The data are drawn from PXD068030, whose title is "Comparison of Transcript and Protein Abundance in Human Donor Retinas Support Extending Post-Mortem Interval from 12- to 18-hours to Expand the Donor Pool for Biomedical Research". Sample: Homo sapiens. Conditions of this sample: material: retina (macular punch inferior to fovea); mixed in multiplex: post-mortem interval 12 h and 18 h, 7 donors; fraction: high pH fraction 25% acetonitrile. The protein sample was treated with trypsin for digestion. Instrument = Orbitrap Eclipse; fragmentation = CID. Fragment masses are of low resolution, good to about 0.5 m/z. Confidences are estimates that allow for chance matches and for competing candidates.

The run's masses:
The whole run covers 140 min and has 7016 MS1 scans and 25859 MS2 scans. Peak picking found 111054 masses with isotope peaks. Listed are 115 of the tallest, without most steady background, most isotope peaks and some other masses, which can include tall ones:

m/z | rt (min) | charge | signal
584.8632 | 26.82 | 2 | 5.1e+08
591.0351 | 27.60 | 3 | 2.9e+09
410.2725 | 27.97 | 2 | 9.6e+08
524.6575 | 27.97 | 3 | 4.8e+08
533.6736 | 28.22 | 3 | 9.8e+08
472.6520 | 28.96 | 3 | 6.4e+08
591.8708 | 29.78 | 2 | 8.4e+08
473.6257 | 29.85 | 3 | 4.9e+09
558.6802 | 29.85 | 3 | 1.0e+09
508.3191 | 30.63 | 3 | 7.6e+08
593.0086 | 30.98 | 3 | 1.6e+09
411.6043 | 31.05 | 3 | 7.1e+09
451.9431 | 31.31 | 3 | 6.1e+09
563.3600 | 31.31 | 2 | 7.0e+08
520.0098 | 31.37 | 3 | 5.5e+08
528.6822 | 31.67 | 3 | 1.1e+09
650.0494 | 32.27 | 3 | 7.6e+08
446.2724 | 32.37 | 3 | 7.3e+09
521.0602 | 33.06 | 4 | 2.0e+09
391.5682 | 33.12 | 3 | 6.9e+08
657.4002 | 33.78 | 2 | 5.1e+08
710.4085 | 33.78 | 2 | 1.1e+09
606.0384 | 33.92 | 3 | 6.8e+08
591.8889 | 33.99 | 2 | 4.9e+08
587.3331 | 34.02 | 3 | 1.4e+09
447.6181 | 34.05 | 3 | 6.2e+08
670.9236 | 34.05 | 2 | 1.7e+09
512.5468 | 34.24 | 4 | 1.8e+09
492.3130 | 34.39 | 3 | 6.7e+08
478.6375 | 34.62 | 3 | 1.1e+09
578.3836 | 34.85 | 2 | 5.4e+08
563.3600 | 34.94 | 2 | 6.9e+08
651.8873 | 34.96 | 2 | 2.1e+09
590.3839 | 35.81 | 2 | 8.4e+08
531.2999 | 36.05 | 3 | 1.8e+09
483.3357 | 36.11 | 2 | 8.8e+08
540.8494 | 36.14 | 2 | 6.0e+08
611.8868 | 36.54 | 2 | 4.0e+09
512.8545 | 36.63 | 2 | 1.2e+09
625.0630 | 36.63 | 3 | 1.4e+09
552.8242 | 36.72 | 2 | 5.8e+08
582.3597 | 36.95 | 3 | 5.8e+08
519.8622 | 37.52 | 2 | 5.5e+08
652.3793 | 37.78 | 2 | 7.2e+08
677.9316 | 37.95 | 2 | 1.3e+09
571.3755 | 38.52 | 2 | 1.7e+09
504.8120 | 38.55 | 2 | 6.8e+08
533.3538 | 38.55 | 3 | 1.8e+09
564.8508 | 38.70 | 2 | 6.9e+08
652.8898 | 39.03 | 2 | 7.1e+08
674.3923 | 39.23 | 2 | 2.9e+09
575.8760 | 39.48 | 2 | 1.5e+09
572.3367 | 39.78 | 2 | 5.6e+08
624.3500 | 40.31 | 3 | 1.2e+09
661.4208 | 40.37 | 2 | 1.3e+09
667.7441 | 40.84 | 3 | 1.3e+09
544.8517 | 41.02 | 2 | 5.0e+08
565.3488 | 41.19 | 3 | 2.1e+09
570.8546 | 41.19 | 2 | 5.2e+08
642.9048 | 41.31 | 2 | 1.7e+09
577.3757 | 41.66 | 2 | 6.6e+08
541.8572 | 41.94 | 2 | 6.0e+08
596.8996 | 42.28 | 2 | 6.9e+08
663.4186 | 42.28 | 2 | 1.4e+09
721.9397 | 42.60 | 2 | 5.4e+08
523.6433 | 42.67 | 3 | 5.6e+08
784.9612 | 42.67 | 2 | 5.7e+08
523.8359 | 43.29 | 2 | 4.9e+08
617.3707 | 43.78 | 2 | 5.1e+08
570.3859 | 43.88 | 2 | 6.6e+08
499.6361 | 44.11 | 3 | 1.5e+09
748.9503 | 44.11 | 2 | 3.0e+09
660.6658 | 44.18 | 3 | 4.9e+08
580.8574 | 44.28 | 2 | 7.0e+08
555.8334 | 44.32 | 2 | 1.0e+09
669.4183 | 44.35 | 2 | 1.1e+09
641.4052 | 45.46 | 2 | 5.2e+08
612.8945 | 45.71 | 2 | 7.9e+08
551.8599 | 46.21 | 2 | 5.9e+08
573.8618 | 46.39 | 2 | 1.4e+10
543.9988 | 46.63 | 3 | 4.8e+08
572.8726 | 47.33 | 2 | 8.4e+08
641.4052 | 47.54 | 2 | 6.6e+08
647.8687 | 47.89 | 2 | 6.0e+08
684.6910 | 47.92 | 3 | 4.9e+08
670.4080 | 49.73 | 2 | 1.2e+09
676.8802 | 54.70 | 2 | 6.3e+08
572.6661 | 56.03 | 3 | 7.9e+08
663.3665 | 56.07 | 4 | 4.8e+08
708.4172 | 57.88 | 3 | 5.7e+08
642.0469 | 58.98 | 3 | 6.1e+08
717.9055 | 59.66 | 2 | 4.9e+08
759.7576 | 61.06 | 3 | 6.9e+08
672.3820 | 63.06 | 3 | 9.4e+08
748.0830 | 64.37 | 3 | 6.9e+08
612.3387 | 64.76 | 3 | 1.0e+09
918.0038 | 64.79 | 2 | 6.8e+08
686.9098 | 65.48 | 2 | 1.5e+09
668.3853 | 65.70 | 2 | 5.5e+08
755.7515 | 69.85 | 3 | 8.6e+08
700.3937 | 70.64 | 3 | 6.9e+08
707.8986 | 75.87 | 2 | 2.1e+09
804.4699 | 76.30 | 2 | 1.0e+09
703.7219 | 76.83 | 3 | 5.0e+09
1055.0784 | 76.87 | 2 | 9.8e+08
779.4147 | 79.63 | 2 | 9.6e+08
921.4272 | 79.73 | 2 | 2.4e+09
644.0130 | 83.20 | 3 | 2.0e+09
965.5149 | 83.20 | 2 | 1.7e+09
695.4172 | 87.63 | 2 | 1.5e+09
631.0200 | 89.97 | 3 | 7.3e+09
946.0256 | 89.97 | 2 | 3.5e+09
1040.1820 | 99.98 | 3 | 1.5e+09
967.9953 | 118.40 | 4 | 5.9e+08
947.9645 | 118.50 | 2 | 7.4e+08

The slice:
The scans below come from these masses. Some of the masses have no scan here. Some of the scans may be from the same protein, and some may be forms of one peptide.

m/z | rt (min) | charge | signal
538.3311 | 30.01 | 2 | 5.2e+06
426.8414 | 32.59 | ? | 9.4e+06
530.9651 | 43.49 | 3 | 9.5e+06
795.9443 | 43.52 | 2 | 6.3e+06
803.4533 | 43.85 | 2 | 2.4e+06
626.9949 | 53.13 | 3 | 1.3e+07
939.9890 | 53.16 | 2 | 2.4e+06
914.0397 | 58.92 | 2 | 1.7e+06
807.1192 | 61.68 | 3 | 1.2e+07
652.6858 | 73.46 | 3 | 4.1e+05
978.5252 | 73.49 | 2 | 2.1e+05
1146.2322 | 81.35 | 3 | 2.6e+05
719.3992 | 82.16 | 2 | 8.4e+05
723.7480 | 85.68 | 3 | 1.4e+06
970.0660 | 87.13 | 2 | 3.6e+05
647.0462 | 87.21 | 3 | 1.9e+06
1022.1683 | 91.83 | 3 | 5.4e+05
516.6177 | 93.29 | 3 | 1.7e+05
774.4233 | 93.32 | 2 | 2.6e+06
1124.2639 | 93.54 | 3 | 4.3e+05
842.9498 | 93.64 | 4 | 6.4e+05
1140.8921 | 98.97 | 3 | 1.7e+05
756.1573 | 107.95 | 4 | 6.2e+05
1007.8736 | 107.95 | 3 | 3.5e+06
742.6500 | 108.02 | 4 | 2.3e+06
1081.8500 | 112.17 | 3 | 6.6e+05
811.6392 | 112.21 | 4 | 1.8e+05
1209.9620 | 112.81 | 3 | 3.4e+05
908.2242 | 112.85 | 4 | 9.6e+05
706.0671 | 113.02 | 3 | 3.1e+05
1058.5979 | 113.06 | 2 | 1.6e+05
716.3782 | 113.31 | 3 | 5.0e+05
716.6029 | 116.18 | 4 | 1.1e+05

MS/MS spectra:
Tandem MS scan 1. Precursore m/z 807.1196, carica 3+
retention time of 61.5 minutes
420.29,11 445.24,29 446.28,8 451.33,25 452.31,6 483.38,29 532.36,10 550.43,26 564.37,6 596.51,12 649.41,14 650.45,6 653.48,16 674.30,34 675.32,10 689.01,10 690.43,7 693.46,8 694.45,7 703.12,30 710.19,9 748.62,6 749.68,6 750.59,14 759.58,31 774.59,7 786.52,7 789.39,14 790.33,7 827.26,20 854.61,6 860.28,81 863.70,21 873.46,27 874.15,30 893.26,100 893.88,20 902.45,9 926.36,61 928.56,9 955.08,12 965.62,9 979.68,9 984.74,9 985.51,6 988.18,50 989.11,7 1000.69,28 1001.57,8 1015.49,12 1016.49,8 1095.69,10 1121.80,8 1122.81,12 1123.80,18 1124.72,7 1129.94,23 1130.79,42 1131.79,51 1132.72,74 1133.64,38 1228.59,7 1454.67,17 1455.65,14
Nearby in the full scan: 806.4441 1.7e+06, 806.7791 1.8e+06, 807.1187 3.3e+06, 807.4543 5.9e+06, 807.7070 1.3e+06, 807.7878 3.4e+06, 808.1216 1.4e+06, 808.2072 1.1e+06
Interpreted peaks: b1 (420.29), y4 (445.24), y4 iso1 (446.28), b3 2+ (483.38), b5 2+ (596.51), b6 2+ (653.48), y6 (674.30), y6 iso1 (675.32), b7 2+ (703.12), b8-H2O 2+ (750.59), b8 2+ (759.58), y7 (789.39), y7 iso1 (790.33), b10 2+ (873.46), y8 (902.45), b3 (965.62), b12 2+ (988.18), y15 2+ (1000.69), y9 (1015.49), y11 (1228.59), y13 (1454.67), y13 iso1 (1455.65)
Peptide call: [TMTpro]-DLK[TMTpro]PENVLLDNDGNVR, secure

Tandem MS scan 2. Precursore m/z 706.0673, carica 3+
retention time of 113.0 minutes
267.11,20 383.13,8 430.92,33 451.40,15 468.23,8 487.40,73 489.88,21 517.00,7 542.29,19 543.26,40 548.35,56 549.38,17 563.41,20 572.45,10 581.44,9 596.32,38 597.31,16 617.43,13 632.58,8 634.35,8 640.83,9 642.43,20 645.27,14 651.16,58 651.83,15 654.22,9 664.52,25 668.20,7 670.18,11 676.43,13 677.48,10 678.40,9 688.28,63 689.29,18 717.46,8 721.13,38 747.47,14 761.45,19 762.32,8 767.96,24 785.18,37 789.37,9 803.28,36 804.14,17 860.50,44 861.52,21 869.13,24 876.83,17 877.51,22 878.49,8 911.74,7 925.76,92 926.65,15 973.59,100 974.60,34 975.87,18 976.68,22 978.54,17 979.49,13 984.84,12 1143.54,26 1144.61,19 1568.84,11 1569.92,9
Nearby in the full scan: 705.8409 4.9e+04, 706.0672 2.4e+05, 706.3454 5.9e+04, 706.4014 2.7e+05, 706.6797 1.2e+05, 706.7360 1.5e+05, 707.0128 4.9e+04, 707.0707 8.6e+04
Interpreted peaks: y2 (267.11), b5 2+ (430.92), y4 (451.40), b6 2+ (487.40), y5 (548.35), y5 iso1 (549.38), b9 2+ (664.52), y6 (676.43), b10 2+ (721.13), b4 (761.45), b4 iso1 (762.32), b11 2+ (785.18), y7 (789.37), b5 (860.50), b5 iso1 (861.52), b13 2+ (869.13), b14 2+ (925.76), b6 (973.59), b6 iso1 (974.60), y10 (1143.54), y10 iso1 (1144.61), b11 (1568.84), b11 iso1 (1569.92)
Peptide call: [TMTpro]-VDIEVLPQELQPALTF, secure

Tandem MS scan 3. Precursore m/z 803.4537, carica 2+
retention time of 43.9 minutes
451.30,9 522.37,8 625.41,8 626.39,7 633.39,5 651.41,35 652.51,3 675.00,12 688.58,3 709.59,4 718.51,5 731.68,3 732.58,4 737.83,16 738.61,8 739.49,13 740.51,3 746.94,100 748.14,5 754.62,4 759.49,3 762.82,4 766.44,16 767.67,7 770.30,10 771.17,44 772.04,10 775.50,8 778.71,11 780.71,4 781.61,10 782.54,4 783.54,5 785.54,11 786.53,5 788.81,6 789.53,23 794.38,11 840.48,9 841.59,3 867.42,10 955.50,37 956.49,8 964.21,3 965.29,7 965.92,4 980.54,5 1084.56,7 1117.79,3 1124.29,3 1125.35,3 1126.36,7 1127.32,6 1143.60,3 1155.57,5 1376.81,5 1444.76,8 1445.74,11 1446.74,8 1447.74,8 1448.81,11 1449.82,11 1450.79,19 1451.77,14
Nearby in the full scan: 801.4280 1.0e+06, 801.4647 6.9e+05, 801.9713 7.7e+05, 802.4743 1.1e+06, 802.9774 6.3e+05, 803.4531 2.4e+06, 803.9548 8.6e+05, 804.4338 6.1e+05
Interpreted peaks: y1 (451.30), y2 (522.37), b3 (626.39), y3-H2O (633.39), y3 (651.41), y3 iso1 (652.51), b4 (739.49), b4 iso1 (740.51), y4 (766.44), prec-H2O 2+ (794.38), b5 (840.48), b5 iso1 (841.59), y5 (867.42), b6 (955.50), b6 iso1 (956.49), y6 (980.54), b7 (1084.56), y7 (1143.60), b8 (1155.57)
Peptide call: [TMTpro]-GTYLTN[Deamidated]EAK[TMTpro], secure

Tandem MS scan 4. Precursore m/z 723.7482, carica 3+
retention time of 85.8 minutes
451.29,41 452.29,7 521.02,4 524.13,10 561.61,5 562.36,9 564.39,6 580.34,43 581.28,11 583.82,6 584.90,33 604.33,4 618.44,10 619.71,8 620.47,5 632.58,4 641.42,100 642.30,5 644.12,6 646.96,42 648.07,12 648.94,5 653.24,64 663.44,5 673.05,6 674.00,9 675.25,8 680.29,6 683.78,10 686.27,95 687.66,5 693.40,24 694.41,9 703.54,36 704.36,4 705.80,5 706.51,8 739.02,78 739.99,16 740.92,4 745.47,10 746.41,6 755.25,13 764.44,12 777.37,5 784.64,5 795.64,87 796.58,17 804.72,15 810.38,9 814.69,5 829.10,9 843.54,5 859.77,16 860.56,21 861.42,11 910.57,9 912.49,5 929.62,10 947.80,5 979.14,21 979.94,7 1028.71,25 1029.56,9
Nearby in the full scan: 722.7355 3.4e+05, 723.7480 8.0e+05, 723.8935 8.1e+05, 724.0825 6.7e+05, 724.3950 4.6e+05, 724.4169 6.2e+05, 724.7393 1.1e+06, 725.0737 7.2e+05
Interpreted peaks: y1 (451.29), y1 iso1 (452.29), y2 (580.34), y2 iso1 (581.28), b8 2+ (618.44), b9 2+ (646.96), y9 2+ (653.24), y3 (693.40), y3 iso1 (694.41), b10 2+ (703.54), b11 2+ (739.02), y4 (764.44), b4 (777.37), b12 2+ (795.64)
Peptide call: [TMTpro]-EPVFSEELGLAIEK[TMTpro], secure

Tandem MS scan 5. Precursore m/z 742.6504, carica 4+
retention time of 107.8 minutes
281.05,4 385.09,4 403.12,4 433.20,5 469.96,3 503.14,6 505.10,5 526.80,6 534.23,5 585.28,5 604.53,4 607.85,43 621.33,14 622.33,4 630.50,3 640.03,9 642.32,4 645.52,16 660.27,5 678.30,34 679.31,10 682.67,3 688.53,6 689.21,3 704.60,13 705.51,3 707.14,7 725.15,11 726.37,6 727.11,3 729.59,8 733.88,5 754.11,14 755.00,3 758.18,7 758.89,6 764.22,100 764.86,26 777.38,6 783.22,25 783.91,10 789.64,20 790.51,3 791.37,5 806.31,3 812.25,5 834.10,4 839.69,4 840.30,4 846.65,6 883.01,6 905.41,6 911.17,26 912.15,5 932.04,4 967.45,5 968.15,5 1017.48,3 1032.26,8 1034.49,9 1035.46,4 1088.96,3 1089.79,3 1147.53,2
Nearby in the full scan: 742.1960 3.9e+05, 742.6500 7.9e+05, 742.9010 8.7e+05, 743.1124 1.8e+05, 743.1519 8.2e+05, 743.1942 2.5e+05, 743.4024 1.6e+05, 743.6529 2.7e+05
Interpreted peaks: y3 (433.20), y4 (534.23), y5 (621.33), y5 iso1 (622.33), b6 2+ (640.03), y6-H2O (660.27), y6 (678.30), y6 iso1 (679.31), b7 2+ (704.60), b8 2+ (754.11), b9 2+ (789.64), y7 (791.37), b10 2+ (846.65), y8 (905.41), b11 2+ (911.17), y9-NH3 (1017.48), b13 2+ (1032.26), y9 (1034.49), y9 iso1 (1035.46), y10 (1147.53)
Peptide call: [TMTpro]-LK[TMTpro]DEIAEVANEIENLGSTEER, secure

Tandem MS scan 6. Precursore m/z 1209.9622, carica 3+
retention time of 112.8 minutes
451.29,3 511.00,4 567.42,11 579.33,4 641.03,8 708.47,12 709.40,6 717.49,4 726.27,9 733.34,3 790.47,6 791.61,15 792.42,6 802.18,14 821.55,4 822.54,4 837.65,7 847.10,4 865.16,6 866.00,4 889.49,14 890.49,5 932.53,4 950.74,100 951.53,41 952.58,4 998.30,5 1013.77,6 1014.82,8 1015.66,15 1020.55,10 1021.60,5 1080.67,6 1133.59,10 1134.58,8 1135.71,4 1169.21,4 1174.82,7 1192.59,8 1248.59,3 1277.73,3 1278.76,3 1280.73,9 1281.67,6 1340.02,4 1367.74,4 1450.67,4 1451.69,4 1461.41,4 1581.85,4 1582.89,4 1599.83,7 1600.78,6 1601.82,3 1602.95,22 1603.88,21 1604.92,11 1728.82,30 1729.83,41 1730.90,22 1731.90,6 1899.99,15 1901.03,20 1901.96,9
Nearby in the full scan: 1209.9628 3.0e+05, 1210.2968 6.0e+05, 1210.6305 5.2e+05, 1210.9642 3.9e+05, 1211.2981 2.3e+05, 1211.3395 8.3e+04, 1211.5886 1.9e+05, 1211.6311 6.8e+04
Interpreted peaks: y1 (451.29), b8 2+ (567.42), y2 (579.33), b9 2+ (641.03), y3 (708.47), y3 iso1 (709.40), b4 (733.34), b5 (790.47), y11 2+ (802.18), y4 (821.55), y12 2+ (837.65), b13 2+ (865.16), b6 (889.49), b6 iso1 (890.49), y5-H2O (932.53), y14 2+ (950.74), y15 2+ (1014.82), b7 (1020.55), b7 iso1 (1021.60), y16 2+ (1080.67), b8 (1133.59), b8 iso1 (1134.58), y18 2+ (1174.82), y8 (1277.73), y8 iso1 (1278.76), b9 (1280.73), b9 iso1 (1281.67), b10 (1367.74), b12-H2O (1581.85), b12-H2O iso1 (1582.89), b12 (1599.83), b12 iso1 (1600.78), y11 (1602.95), y11 iso1 (1603.88), b13 (1728.82), y14 (1899.99), y14 iso1 (1901.03)
Peptide call: [TMTpro]-DELAGVMIFSTMEPEAPDLDLVEIEQK[TMTpro], secure

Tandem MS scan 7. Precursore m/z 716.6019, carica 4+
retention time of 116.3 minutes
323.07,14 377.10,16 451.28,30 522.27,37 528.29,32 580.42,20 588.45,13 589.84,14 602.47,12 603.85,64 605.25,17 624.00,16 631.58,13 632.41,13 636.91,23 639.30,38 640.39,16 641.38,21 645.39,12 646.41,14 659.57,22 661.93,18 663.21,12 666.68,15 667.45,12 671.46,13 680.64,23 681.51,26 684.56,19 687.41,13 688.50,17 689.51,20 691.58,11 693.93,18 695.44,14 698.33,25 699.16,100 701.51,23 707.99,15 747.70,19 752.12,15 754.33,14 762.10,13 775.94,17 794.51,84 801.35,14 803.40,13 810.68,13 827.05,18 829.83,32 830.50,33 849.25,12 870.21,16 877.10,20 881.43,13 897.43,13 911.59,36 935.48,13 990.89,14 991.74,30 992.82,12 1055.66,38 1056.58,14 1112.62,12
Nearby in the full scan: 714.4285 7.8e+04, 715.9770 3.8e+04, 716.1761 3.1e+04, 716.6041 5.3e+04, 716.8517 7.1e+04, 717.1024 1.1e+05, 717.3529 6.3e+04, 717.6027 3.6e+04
Interpreted peaks: y4 (528.29), b3 (605.25), y5 (641.38), b9 2+ (681.51), y12 2+ (752.12), y6 (754.33), b11-H2O 2+ (794.51), y13 2+ (801.35), b11 2+ (803.40), y14 2+ (870.21), b12 2+ (877.10), b5 (881.43), y15 2+ (935.48), b14 2+ (990.89), b15 2+ (1055.66)
Peptide call: [TMTpro]-NGEFELMHVDEFIDELLHSER, secure

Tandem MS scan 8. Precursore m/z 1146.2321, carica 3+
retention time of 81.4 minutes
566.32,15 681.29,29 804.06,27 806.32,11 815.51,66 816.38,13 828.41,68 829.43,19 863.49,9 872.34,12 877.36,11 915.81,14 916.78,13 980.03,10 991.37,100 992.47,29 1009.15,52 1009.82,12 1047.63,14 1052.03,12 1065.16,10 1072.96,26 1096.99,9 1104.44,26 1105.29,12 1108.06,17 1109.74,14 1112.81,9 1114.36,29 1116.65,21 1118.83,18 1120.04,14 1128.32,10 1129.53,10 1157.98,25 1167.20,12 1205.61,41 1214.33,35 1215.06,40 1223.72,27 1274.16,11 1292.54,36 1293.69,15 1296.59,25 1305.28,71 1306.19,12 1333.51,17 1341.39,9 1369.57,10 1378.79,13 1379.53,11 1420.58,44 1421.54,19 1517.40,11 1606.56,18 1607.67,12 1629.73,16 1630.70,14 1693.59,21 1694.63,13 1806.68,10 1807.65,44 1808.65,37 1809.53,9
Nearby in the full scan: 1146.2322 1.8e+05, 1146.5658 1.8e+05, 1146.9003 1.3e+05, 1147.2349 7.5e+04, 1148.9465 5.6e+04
Interpreted peaks: y2 (566.32), y3 (681.29), y11 2+ (815.51), y4 (828.41), y4 iso1 (829.43), y12-H2O 2+ (863.49), y12 2+ (872.34), b5 (877.36), y13 2+ (915.81), y5 or b6 (991.37), y14 2+ (1009.15), y15 2+ (1072.96), y6 (1104.44), y6 iso1 (1105.29), b17 2+ (1116.65), b18-H2O 2+ (1157.98), b18 2+ (1167.20), y7 (1205.61), y18 2+ or b19 2+ (1223.72), b9 (1292.54), b9 iso1 (1293.69), b20 2+ (1305.28), y8 (1333.51), b21-H2O 2+ (1369.57), b21 2+ (1378.79), b10 (1420.58), b10 iso1 (1421.54), y23 2+ (1517.40), b11 (1606.56), b11 iso1 (1607.67), y11 (1629.73), y11 iso1 (1630.70), b12 (1693.59), b12 iso1 (1694.63), b13 (1807.65), b13 iso1 (1808.65)
Peptide call: [TMTpro]-VDQN[Deamidated]DNTSLQWSNPAQQTLYFDDK[TMTpro], favoured or [TMTpro]-VDQNDN[Deamidated]TSLQWSNPAQQTLYFDDK[TMTpro], outside chance or [TMTpro]-VDQ[Deamidated]NDNTSLQWSNPAQQTLYFDDK[TMTpro], outside chance
The doubt is over which residue is modified.

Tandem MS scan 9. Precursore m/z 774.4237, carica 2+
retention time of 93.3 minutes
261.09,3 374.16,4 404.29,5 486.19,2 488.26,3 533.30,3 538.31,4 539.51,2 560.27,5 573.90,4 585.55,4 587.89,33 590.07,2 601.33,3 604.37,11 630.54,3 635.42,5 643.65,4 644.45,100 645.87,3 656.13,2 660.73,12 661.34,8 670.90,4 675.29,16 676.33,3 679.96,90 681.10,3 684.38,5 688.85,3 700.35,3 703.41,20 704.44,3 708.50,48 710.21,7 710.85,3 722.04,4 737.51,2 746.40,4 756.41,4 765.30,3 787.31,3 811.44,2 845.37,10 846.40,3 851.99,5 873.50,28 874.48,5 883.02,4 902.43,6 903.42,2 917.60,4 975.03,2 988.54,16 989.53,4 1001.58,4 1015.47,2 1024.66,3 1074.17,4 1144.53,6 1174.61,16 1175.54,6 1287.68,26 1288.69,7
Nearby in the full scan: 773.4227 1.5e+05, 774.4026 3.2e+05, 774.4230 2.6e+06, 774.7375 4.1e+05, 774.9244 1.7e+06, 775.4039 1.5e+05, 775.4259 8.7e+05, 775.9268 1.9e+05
Interpreted peaks: y3 (261.09), y4 (374.16), b1 (404.29), b2 (533.30), y5 (560.27), y6 (675.29), y6 iso1 (676.33), b4 (703.41), b4 iso1 (704.44), a5 (746.40), y8 (845.37), y8 iso1 (846.40), b6 (873.50), b6 iso1 (874.48), b7 (988.54), b7 iso1 (989.53), y10 (1015.47), y11 (1144.53), b8 (1174.61), b8 iso1 (1175.54), b9 (1287.68), b9 iso1 (1288.69)
Peptide call: [TMTpro]-VEGIAVDWIAGN, secure

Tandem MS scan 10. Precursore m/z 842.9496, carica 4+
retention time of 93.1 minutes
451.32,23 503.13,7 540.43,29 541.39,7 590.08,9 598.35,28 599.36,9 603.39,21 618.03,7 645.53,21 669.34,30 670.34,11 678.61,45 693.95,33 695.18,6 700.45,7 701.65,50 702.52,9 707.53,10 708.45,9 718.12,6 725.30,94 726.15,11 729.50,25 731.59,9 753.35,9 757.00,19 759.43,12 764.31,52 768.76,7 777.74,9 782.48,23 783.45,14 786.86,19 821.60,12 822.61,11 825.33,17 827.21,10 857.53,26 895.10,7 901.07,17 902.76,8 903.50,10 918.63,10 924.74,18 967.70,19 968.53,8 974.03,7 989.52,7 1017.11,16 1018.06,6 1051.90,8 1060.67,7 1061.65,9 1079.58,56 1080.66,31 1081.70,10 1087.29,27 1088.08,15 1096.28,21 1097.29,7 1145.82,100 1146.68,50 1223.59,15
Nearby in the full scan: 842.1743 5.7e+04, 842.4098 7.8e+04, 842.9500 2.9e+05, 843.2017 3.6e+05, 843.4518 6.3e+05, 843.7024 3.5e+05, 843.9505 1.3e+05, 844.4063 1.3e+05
Interpreted peaks: y1 (451.32), y7 2+ (540.43), y8 2+ (590.08), y2 (598.35), y2 iso1 (599.36), y3 (669.34), y3 iso1 (670.34), b10 2+ (700.45), b4-H2O (729.50), b11 2+ (757.00), y4 (782.48), y4 iso1 (783.45), b12 2+ (821.60), b14 2+ (967.70), b15 2+ (1017.11), b16 2+ (1060.67), y7-H2O (1061.65), y7 (1079.58), y7 iso1 (1080.66), b17 2+ (1096.28), b18 2+ (1145.82)
Peptide call: [TMTpro]-VDIDDHTDLAIEYEVSAVPTVLAM[Oxidation]K[TMTpro], secure

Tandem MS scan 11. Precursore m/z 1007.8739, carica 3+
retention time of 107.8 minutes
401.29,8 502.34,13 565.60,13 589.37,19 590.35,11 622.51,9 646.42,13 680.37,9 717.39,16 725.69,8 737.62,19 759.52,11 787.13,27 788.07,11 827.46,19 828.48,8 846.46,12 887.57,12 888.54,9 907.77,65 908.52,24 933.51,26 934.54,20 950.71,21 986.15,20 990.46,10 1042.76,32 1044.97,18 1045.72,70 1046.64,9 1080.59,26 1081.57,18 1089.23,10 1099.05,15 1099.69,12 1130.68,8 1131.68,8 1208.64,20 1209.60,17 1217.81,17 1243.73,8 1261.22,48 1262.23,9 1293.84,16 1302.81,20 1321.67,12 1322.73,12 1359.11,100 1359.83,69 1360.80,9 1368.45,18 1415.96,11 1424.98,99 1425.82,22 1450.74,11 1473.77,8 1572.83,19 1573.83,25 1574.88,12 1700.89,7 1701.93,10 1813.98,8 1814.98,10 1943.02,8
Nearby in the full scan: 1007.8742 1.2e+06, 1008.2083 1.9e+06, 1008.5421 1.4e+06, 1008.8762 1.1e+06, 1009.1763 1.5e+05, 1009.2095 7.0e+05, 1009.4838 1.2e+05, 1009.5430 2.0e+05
Interpreted peaks: y3 (401.29), y4 (502.34), y5 (589.37), b8 2+ (622.51), b3 (646.42), y6 (717.39), y12 2+ (725.69), b10 2+ (737.62), b4 (759.52), b11 2+ (787.13), y7 (846.46), b5 (887.57), b13 2+ (907.77), y8 (933.51), y8 iso1 (934.54), b15 2+ (1044.97), y9 (1080.59), y9 iso1 (1081.57), b7 (1130.68), y10 (1208.64), y10 iso1 (1209.60), b8 (1243.73), y22-H2O 2+ (1293.84), y22 2+ (1302.81), y11 (1321.67), y11 iso1 (1322.73), b21-H2O 2+ (1359.11), b10 (1473.77), b11 (1572.83), b12 (1700.89), b12 iso1 (1701.93), b13 (1813.98), b13 iso1 (1814.98)
Peptide call: [TMTpro]-IEVLQNELDDVQLQFSEQSTLIR, secure

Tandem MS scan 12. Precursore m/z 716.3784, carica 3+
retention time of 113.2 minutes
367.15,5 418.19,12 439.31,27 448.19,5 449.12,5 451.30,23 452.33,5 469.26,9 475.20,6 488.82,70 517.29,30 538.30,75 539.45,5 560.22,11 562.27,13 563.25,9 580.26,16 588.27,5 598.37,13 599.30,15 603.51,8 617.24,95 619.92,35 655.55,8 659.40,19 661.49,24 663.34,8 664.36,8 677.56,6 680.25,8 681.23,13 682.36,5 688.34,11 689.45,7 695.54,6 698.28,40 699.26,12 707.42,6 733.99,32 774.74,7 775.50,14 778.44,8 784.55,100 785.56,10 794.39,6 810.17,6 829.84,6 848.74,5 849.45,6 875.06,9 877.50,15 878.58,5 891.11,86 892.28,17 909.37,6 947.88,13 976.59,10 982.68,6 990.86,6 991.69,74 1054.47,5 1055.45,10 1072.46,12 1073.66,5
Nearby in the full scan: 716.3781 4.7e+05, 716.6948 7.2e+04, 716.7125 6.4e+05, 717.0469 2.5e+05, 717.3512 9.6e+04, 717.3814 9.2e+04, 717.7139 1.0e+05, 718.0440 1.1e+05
Interpreted peaks: y3 (367.15), y4-H2O (448.19), b7 2+ (488.82), b8 2+ (538.30), y5-H2O (562.27), y5 (580.26), b9 2+ (619.92), y6-H2O (663.34), b10 2+ (677.56), y6 (681.23), y6 iso1 (682.36), b4 (707.42), b11 2+ (733.99), b12-H2O 2+ (775.50), b5 (778.44), b12 2+ (784.55), y7 (794.39), b6 (877.50), b6 iso1 (878.58), b14 2+ (891.11), y8 (909.37), b15 2+ (947.88), b7 (976.59), b16 2+ (991.69), y9-H2O (1054.47), y9-NH3 (1055.45), y9 (1072.46), y9 iso1 (1073.66)
Peptide call: [TMTpro]-DSTVAVVVYDITNVNSF, secure

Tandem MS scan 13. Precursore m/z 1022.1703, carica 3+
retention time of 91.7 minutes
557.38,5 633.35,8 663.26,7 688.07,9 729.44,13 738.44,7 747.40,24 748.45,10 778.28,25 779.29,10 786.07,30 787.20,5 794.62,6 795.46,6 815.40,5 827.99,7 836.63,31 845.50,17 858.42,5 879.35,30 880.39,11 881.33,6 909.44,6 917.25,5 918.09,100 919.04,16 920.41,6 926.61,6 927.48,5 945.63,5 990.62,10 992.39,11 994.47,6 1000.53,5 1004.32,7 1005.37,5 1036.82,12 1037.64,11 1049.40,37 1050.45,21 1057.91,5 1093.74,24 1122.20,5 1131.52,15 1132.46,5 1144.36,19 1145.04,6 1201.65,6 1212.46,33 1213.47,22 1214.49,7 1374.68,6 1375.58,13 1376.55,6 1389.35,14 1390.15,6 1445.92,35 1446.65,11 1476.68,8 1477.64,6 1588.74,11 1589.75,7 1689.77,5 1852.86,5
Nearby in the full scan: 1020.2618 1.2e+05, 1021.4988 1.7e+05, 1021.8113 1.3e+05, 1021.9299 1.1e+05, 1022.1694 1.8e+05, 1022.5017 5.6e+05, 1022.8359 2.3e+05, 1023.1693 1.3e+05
Interpreted peaks: b3 (633.35), y5 (663.26), y11 2+ or b9 2+ (688.07), b4 (747.40), b4 iso1 (748.45), y6 (778.28), y6 iso1 (779.29), b11-H2O 2+ (786.07), b12-H2O 2+ (836.63), b12 2+ (845.50), y7 (879.35), y7 iso1 (880.39), b13-H2O 2+ (918.09), y8 (992.39), b15 2+ (1036.82), y9 (1049.40), y9 iso1 (1050.45), b16 2+ (1093.74), b7 (1131.52), b7 iso1 (1132.46), b17 2+ (1144.36), b18 2+ (1201.65), y10 (1212.46), y10 iso1 (1213.47), b9 (1374.68), y11 (1375.58), y11 iso1 (1376.55), b21 2+ (1389.35), b22 2+ (1445.92), y12 (1476.68), y12 iso1 (1477.64), b11 (1588.74), b12 (1689.77), b13 (1852.86)
Peptide call: [TMTpro]-NTLNPTWNETLTYYGITDEDMIR, secure

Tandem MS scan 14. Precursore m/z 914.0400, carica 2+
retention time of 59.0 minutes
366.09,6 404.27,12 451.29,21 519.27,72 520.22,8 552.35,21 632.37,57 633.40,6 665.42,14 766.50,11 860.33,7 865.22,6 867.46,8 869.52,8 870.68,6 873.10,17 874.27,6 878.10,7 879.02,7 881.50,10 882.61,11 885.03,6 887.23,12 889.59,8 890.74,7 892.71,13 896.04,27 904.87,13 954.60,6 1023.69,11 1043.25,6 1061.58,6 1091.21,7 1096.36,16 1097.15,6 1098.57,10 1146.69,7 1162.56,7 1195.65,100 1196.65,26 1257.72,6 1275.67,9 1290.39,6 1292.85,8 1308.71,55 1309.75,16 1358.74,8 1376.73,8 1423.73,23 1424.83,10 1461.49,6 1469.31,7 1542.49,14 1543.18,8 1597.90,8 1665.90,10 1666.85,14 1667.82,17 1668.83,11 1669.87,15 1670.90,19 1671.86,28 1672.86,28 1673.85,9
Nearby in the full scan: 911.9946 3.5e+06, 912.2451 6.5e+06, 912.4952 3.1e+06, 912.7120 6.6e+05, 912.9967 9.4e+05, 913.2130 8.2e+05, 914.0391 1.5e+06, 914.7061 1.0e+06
Interpreted peaks: b1 (404.27), y1 (451.29), b2 (519.27), b2 iso1 (520.22), y2 (552.35), b3 (632.37), b3 iso1 (633.40), y3 (665.42), y4 (766.50), y5 (867.46), prec-H2O 2+ (904.87), y6 (954.60), b8 (1061.58), y8 (1098.57), b9 (1162.56), y9 (1195.65), y9 iso1 (1196.65), b10-H2O (1257.72), b10 (1275.67), y10 (1308.71), y10 iso1 (1309.75), b11-H2O (1358.74), b11 (1376.73), y11 (1423.73), y11 iso1 (1424.83)
Peptide call: [TMTpro]-VDLPGSSTTLTK[TMTpro], secure

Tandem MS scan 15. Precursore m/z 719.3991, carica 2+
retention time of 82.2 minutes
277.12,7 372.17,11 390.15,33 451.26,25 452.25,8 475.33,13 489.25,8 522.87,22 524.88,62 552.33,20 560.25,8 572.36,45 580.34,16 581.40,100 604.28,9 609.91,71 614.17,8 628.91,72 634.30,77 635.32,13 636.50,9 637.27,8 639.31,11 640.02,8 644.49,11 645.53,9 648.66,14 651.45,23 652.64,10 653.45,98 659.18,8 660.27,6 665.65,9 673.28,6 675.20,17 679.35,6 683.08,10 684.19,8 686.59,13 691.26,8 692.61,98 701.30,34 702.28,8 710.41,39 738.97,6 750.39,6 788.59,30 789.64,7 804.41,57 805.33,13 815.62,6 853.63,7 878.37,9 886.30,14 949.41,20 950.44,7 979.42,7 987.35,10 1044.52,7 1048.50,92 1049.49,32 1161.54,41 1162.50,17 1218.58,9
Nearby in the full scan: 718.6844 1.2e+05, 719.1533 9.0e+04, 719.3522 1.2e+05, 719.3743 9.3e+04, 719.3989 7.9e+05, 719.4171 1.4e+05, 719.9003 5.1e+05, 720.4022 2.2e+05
Interpreted peaks: y3 (277.12), y4-H2O (372.17), y4 (390.15), y5 (489.25), y6 (560.25), b3 (634.30), b3 iso1 (635.32), prec-H2O 2+ (710.41), y8 (804.41), y8 iso1 (805.33), b5 (878.37), b6 (949.41), b6 iso1 (950.44), b7 (1048.50), b7 iso1 (1049.49), b8 (1161.54), b8 iso1 (1162.50), b9 (1218.58)
Peptide call: [TMTpro]-ESIPFAVIGSN, secure

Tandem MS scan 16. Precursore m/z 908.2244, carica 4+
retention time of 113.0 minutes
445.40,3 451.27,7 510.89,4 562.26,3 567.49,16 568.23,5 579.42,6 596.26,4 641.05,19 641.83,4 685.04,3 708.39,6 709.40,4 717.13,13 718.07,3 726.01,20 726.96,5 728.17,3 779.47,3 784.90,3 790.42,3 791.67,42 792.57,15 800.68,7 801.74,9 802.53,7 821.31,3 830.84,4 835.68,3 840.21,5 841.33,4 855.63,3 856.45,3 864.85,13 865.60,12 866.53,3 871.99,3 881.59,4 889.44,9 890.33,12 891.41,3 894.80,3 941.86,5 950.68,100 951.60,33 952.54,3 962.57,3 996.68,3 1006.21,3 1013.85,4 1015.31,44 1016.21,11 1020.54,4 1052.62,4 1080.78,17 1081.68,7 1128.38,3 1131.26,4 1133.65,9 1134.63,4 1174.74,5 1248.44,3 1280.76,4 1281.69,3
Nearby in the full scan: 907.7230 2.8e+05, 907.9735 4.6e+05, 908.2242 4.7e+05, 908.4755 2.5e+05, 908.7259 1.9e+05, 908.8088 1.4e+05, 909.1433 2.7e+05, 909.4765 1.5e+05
Interpreted peaks: y1 (451.27), b8 2+ (567.49), y2 (579.42), b9 2+ (641.05), y3 (708.39), y3 iso1 (709.40), b5 (790.42), b13 2+ (864.85), b6 (889.44), y14 2+ or y5 (950.68), y15 2+ (1015.31), b7 (1020.54), y16 2+ (1080.78), y17 2+ (1131.26), b8 (1133.65), b8 iso1 (1134.63), y18 2+ (1174.74), b9 (1280.76), b9 iso1 (1281.69)
Peptide call: [TMTpro]-DELAGVMIFSTMEPEAPDLDLVEIEQK[TMTpro] with an M+2 precursor, secure

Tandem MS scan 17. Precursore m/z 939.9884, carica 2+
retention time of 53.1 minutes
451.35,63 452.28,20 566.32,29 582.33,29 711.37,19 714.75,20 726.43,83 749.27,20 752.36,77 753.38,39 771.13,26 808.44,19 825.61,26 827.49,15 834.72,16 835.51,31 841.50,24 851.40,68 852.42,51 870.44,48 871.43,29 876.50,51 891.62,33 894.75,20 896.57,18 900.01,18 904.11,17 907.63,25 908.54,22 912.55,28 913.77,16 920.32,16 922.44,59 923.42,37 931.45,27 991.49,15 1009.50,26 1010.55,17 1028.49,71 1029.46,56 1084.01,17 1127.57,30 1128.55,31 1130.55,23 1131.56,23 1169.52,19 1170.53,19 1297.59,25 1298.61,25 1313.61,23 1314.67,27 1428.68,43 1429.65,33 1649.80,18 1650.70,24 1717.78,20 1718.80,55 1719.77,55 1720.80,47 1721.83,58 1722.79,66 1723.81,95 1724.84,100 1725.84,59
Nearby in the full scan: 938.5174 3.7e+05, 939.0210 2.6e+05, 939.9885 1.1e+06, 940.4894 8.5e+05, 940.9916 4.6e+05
Interpreted peaks: y1 (451.35), y1 iso1 (452.28), b3 (566.32), y2 (582.33), b5 (752.36), b5 iso1 (753.38), b6 (851.40), y4 (870.44), y4 iso1 (871.43), b8-H2O (991.49), b8 (1009.50), b8 iso1 (1010.55), y6 (1028.49), y6 iso1 (1029.46), y7 (1127.57), b9 (1169.52), b10 (1297.59), b10 iso1 (1298.61), y9 (1313.61), b11 (1428.68), b11 iso1 (1429.65)
Peptide call: [TMTpro]-GGFGEVSAC[Carbamidomethyl]QMK[TMTpro], secure

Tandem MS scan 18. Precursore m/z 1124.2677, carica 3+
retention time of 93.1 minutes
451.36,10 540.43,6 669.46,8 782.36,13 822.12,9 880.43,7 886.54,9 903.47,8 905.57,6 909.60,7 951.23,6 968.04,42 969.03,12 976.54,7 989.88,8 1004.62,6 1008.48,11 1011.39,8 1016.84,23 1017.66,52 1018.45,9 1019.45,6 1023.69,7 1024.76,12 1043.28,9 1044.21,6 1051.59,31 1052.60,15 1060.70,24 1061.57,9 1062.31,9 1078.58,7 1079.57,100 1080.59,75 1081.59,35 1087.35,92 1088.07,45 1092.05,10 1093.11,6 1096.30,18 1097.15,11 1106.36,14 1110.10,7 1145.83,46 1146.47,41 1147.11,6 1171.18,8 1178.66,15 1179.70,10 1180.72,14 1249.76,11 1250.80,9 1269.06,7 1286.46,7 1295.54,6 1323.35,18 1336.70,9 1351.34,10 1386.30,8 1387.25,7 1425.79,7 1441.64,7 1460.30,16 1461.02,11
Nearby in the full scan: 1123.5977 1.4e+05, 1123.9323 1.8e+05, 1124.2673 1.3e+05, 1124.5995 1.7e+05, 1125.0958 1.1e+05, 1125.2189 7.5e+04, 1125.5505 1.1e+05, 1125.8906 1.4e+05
Interpreted peaks: y1 (451.36), y7 2+ (540.43), y3 (669.46), y4 (782.36), y15-H2O 2+ (976.54), b15 2+ (1016.84), b16-H2O 2+ (1051.59), b16 2+ (1060.70), y7 (1079.57), y7 iso1 (1080.59), b17 2+ (1096.30), b18 2+ (1145.83), y8 (1178.66), y8 iso1 (1179.70), y9 (1249.76), y9 iso1 (1250.80), y10 (1336.70), b23 2+ (1386.30), y23 2+ (1425.79)
Peptide call: [TMTpro]-VDIDDHTDLAIEYEVSAVPTVLAM[Oxidation]K[TMTpro] with an M+2 precursor, probable

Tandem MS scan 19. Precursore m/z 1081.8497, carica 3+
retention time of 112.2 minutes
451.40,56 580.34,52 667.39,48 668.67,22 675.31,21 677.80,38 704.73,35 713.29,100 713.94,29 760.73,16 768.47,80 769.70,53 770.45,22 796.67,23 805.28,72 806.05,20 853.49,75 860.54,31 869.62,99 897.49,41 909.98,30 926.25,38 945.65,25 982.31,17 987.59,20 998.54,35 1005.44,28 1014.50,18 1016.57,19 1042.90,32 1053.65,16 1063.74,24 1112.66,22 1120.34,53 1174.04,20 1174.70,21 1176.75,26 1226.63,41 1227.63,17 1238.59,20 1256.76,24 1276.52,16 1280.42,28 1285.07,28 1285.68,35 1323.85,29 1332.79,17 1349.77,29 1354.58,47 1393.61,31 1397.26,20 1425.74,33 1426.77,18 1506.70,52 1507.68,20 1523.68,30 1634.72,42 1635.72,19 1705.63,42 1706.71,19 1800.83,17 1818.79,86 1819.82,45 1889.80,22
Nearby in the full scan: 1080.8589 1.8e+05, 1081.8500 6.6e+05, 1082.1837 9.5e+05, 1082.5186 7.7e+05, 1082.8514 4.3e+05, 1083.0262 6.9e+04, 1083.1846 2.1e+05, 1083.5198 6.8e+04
Interpreted peaks: y1 (451.40), y2 (580.34), y3 (667.39), b6 (675.31), y9 2+ (677.80), y10 2+ (713.29), y4 (768.47), b15 2+ (853.49), y13 2+ (869.62), y5 (897.49), b16 2+ (909.98), y14 2+ (926.25), b17 2+ (945.65), y6 (998.54), b9 (1005.44), y16-H2O 2+ (1053.65), y7 (1112.66), y17 2+ or b10 (1120.34), b21 2+ (1174.04), y18 2+ (1176.75), y8 (1226.63), y8 iso1 (1227.63), b22 2+ (1238.59), y19 2+ (1256.76), b11 (1280.42), y20 2+ (1285.07), b24-H2O 2+ (1323.85), b24 2+ (1332.79), y21 2+ (1349.77), y9 (1354.58), b12 (1393.61), b25 2+ or y22-H2O 2+ (1397.26), y10 (1425.74), y10 iso1 (1426.77), b13 (1506.70), b13 iso1 (1507.68), b14 (1634.72), b14 iso1 (1635.72), b15 (1705.63), b15 iso1 (1706.71), b16-H2O (1800.83), b16 (1818.79), b16 iso1 (1819.82), b17 (1889.80)
Peptide call: TEDSLEGC[Carbamidomethyl]LDC[Carbamidomethyl]LLQALAQNNTETSEK[TMTpro], secure

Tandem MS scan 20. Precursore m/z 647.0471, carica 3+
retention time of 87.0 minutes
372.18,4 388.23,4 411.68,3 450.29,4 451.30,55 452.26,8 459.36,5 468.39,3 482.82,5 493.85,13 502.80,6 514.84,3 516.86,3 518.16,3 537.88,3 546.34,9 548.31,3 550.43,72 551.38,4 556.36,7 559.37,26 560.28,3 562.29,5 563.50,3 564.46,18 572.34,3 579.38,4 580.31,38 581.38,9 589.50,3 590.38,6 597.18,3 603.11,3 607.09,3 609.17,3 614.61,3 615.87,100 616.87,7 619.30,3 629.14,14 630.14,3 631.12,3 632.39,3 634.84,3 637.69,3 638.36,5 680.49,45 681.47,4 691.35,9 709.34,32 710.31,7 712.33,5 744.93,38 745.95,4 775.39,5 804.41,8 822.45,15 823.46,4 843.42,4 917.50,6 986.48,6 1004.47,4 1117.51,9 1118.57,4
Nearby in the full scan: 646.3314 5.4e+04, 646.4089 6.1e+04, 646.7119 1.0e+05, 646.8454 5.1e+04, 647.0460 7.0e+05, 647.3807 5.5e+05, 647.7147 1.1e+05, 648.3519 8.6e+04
Interpreted peaks: y1 (451.30), y1 iso1 (452.26), y5 2+ (468.39), b6-H2O 2+ (493.85), b7-H2O 2+ (550.43), b7 2+ or y7-H2O 2+ (559.37), y2 (580.31), y2 iso1 (581.38), b8 2+ (615.87), b9 2+ (680.49), b3 (691.35), y3 (709.34), y3 iso1 (710.31), b10 2+ (744.93), y4 (822.45), y4 iso1 (823.46), b5 (917.50), b6-H2O (986.48), b7 (1117.51), b7 iso1 (1118.57)
Peptide call: [TMTpro]-QEEILSILEEK[TMTpro], secure

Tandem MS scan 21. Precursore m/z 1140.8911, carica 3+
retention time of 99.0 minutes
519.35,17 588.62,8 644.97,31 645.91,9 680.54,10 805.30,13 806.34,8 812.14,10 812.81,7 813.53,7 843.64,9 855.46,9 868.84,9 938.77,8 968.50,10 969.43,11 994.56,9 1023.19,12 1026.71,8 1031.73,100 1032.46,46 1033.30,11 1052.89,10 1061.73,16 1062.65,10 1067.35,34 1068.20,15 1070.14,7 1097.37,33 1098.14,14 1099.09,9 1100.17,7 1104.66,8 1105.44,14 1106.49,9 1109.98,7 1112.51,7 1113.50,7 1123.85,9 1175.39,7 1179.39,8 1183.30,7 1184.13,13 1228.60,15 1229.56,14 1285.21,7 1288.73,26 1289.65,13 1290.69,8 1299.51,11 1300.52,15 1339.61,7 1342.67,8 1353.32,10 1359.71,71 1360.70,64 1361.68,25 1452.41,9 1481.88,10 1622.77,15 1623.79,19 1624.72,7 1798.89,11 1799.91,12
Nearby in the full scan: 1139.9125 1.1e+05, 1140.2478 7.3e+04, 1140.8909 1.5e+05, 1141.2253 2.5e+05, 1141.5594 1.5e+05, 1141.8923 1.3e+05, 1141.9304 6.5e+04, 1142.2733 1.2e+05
Interpreted peaks: b2 (519.35), b9 2+ or y6 (644.97), b10 2+ (680.54), y7 (805.30), y7 iso1 (806.34), y14 2+ (812.14), b13 2+ (843.64), y15 2+ (868.84), y8 (968.50), y18 2+ (1031.73), b17 2+ or b7 (1061.73), y19 2+ (1067.35), y9 or b18 2+ (1097.37), y20 2+ (1123.85), b8 (1175.39), y10 (1228.60), y10 iso1 (1229.56), b9 (1288.73), b9 iso1 (1289.65), y11 (1299.51), b10-NH3 (1342.67), b10 (1359.71), b10 iso1 (1360.70), y14 (1622.77), b27 2+ (1623.79), b14 (1798.89), b14 iso1 (1799.91)
Peptide call: [TMTpro]-DVPEGMQNLAPNDLPLLAMEYC[Carbamidomethyl]QGGDLR, probable

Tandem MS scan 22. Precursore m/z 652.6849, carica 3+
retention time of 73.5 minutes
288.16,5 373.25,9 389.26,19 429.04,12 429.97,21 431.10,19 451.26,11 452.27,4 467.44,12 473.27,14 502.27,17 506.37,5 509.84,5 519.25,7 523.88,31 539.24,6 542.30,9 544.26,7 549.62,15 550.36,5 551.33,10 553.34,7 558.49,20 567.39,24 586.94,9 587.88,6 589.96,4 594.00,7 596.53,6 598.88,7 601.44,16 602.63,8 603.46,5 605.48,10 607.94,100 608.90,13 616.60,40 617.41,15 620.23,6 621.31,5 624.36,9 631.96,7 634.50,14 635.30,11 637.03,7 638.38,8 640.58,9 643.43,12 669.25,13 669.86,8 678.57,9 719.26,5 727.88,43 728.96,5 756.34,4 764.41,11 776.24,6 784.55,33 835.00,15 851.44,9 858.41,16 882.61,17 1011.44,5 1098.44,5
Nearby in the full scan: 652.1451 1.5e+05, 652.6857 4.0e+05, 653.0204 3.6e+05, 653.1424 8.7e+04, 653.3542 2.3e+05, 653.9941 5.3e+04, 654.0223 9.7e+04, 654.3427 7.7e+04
Interpreted peaks: y2 (288.16), y3 (389.26), y4 (502.27), y8 2+ (506.37), b2 (519.25), b7-H2O 2+ (544.26), y9 2+ (549.62), b7 2+ (553.34), y5 (601.44), y5 iso1 (602.63), b9 2+ (678.57), b10 2+ (727.88), y6 (764.41), b11 2+ (784.55), b12 2+ (835.00), y7 (851.44), b5 (858.41), b13-H2O 2+ (882.61), y8 (1011.44), y9 (1098.44)
Peptide call: [TMTpro]-VDEPLSC[Carbamidomethyl]SYVLTIR, secure

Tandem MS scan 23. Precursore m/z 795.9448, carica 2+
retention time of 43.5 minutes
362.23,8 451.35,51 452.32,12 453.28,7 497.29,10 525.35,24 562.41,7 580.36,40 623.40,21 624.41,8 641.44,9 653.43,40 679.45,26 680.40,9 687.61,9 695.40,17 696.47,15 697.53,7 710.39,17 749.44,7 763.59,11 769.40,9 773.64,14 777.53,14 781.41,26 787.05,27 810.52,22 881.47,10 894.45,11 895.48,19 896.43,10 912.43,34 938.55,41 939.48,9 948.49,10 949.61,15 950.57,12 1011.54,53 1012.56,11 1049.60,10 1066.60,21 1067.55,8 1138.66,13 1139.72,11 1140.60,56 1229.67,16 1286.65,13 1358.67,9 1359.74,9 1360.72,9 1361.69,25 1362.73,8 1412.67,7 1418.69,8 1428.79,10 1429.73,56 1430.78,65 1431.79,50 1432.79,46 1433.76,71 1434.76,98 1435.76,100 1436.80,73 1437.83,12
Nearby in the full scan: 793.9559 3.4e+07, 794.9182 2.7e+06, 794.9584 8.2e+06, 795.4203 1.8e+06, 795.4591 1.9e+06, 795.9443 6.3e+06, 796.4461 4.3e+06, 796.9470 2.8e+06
Interpreted peaks: b1 (362.23), y1 (451.35), y1 iso1 (452.32), a2 (497.29), b2 (525.35), y2-H2O (562.41), y2 (580.36), b3 (653.43), y3 (679.45), y3 iso1 (680.40), b4 (710.39), b5 (781.41), prec-H2O 2+ (787.05), y4 (810.52), y5 (881.47), b6-H2O (894.45), b6-NH3 (895.48), b6-NH3 iso1 (896.43), b6 (912.43), y6 (938.55), y6 iso1 (939.48), b7 (1011.54), b7 iso1 (1012.56), y7-NH3 (1049.60), y7 (1066.60), y7 iso1 (1067.55), b8 (1140.60), y8 (1229.67)
Peptide call: [TMTpro]-GYQGAMVEK[TMTpro], secure

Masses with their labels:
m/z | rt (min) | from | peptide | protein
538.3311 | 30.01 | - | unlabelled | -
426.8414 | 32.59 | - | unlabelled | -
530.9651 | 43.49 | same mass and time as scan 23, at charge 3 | [TMTpro]-GYQGAMVEK[TMTpro] | GRK1
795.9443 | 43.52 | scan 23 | [TMTpro]-GYQGAMVEK[TMTpro] | GRK1
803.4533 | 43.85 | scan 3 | [TMTpro]-GTYLTN[Deamidated]EAK[TMTpro] | CADM2
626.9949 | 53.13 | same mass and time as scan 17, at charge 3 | [TMTpro]-GGFGEVSAC[Carbamidomethyl]QMK[TMTpro] | GRK1
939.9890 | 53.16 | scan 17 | [TMTpro]-GGFGEVSAC[Carbamidomethyl]QMK[TMTpro] | GRK1
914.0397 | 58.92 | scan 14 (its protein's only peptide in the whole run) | [TMTpro]-VDLPGSSTTLTK[TMTpro] | SORBS2 (rests on one peptide)
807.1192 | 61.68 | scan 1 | [TMTpro]-DLK[TMTpro]PENVLLDNDGNVR | GRK1
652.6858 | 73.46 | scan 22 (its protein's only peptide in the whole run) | [TMTpro]-VDEPLSC[Carbamidomethyl]SYVLTIR | OS9 (rests on one peptide)
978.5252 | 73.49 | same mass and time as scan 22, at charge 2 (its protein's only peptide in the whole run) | [TMTpro]-VDEPLSC[Carbamidomethyl]SYVLTIR | OS9 (rests on one peptide)
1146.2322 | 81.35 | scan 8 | [TMTpro]-VDQN[Deamidated]DNTSLQWSNPAQQTLYFDDK[TMTpro] (site uncertain) | CADM2
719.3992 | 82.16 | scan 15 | [TMTpro]-ESIPFAVIGSN | SEPTIN4
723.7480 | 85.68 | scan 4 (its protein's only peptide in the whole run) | [TMTpro]-EPVFSEELGLAIEK[TMTpro] | BBS5 (rests on one peptide)
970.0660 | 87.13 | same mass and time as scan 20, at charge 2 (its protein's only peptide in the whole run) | [TMTpro]-QEEILSILEEK[TMTpro] | PRUNE2 (rests on one peptide)
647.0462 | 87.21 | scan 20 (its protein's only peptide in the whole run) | [TMTpro]-QEEILSILEEK[TMTpro] | PRUNE2 (rests on one peptide)
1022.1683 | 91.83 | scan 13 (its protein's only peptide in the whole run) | [TMTpro]-NTLNPTWNETLTYYGITDEDMIR | DOC2B (rests on one peptide)
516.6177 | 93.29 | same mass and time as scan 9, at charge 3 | [TMTpro]-VEGIAVDWIAGN | LRP1 (or a close relative)
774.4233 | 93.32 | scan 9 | [TMTpro]-VEGIAVDWIAGN | LRP1 (or a close relative)
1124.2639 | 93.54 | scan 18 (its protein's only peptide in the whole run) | [TMTpro]-VDIDDHTDLAIEYEVSAVPTVLAM[Oxidation]K[TMTpro] with an M+2 precursor | TXN2 (rests on one peptide)
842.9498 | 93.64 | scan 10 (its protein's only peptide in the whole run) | [TMTpro]-VDIDDHTDLAIEYEVSAVPTVLAM[Oxidation]K[TMTpro] | TXN2 (rests on one peptide)
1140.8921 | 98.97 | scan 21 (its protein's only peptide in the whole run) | [TMTpro]-DVPEGMQNLAPNDLPLLAMEYC[Carbamidomethyl]QGGDLR | IKBKB (rests on one peptide)
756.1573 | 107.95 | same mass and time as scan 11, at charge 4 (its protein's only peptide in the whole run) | [TMTpro]-IEVLQNELDDVQLQFSEQSTLIR | GOLGB1 (rests on one peptide)
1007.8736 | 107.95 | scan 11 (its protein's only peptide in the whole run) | [TMTpro]-IEVLQNELDDVQLQFSEQSTLIR | GOLGB1 (rests on one peptide)
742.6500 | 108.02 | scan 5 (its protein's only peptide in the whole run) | [TMTpro]-LK[TMTpro]DEIAEVANEIENLGSTEER | CYTH1 (rests on one peptide)
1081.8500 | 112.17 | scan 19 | TEDSLEGC[Carbamidomethyl]LDC[Carbamidomethyl]LLQALAQNNTETSEK[TMTpro] | RAP1GDS1
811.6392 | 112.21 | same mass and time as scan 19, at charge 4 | TEDSLEGC[Carbamidomethyl]LDC[Carbamidomethyl]LLQALAQNNTETSEK[TMTpro] | RAP1GDS1
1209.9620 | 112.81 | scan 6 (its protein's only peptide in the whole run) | [TMTpro]-DELAGVMIFSTMEPEAPDLDLVEIEQK[TMTpro] | SNX9 (rests on one peptide)
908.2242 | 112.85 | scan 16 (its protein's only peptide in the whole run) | [TMTpro]-DELAGVMIFSTMEPEAPDLDLVEIEQK[TMTpro] with an M+2 precursor | SNX9 (rests on one peptide)
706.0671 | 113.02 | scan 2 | [TMTpro]-VDIEVLPQELQPALTF | MADD
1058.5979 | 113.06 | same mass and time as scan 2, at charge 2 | [TMTpro]-VDIEVLPQELQPALTF | MADD
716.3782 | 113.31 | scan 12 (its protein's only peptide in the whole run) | [TMTpro]-DSTVAVVVYDITNVNSF | RAB6A (rests on one peptide)
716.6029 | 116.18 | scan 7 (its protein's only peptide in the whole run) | [TMTpro]-NGEFELMHVDEFIDELLHSER | PRPF38A (rests on one peptide)

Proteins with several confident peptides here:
- Scans 1, 17 and 23: 3 peptides of Rhodopsin kinase GRK1 (GRK1, Q15835). These scans cover residues 199-210, 231-239 and 317-332 of its 563 residues.
- Scans 3 and 8: 2 peptides of Cell adhesion molecule 2 (CADM2, Q8N3J6). These scans cover residues 46-69 and 397-405 of its 435 residues.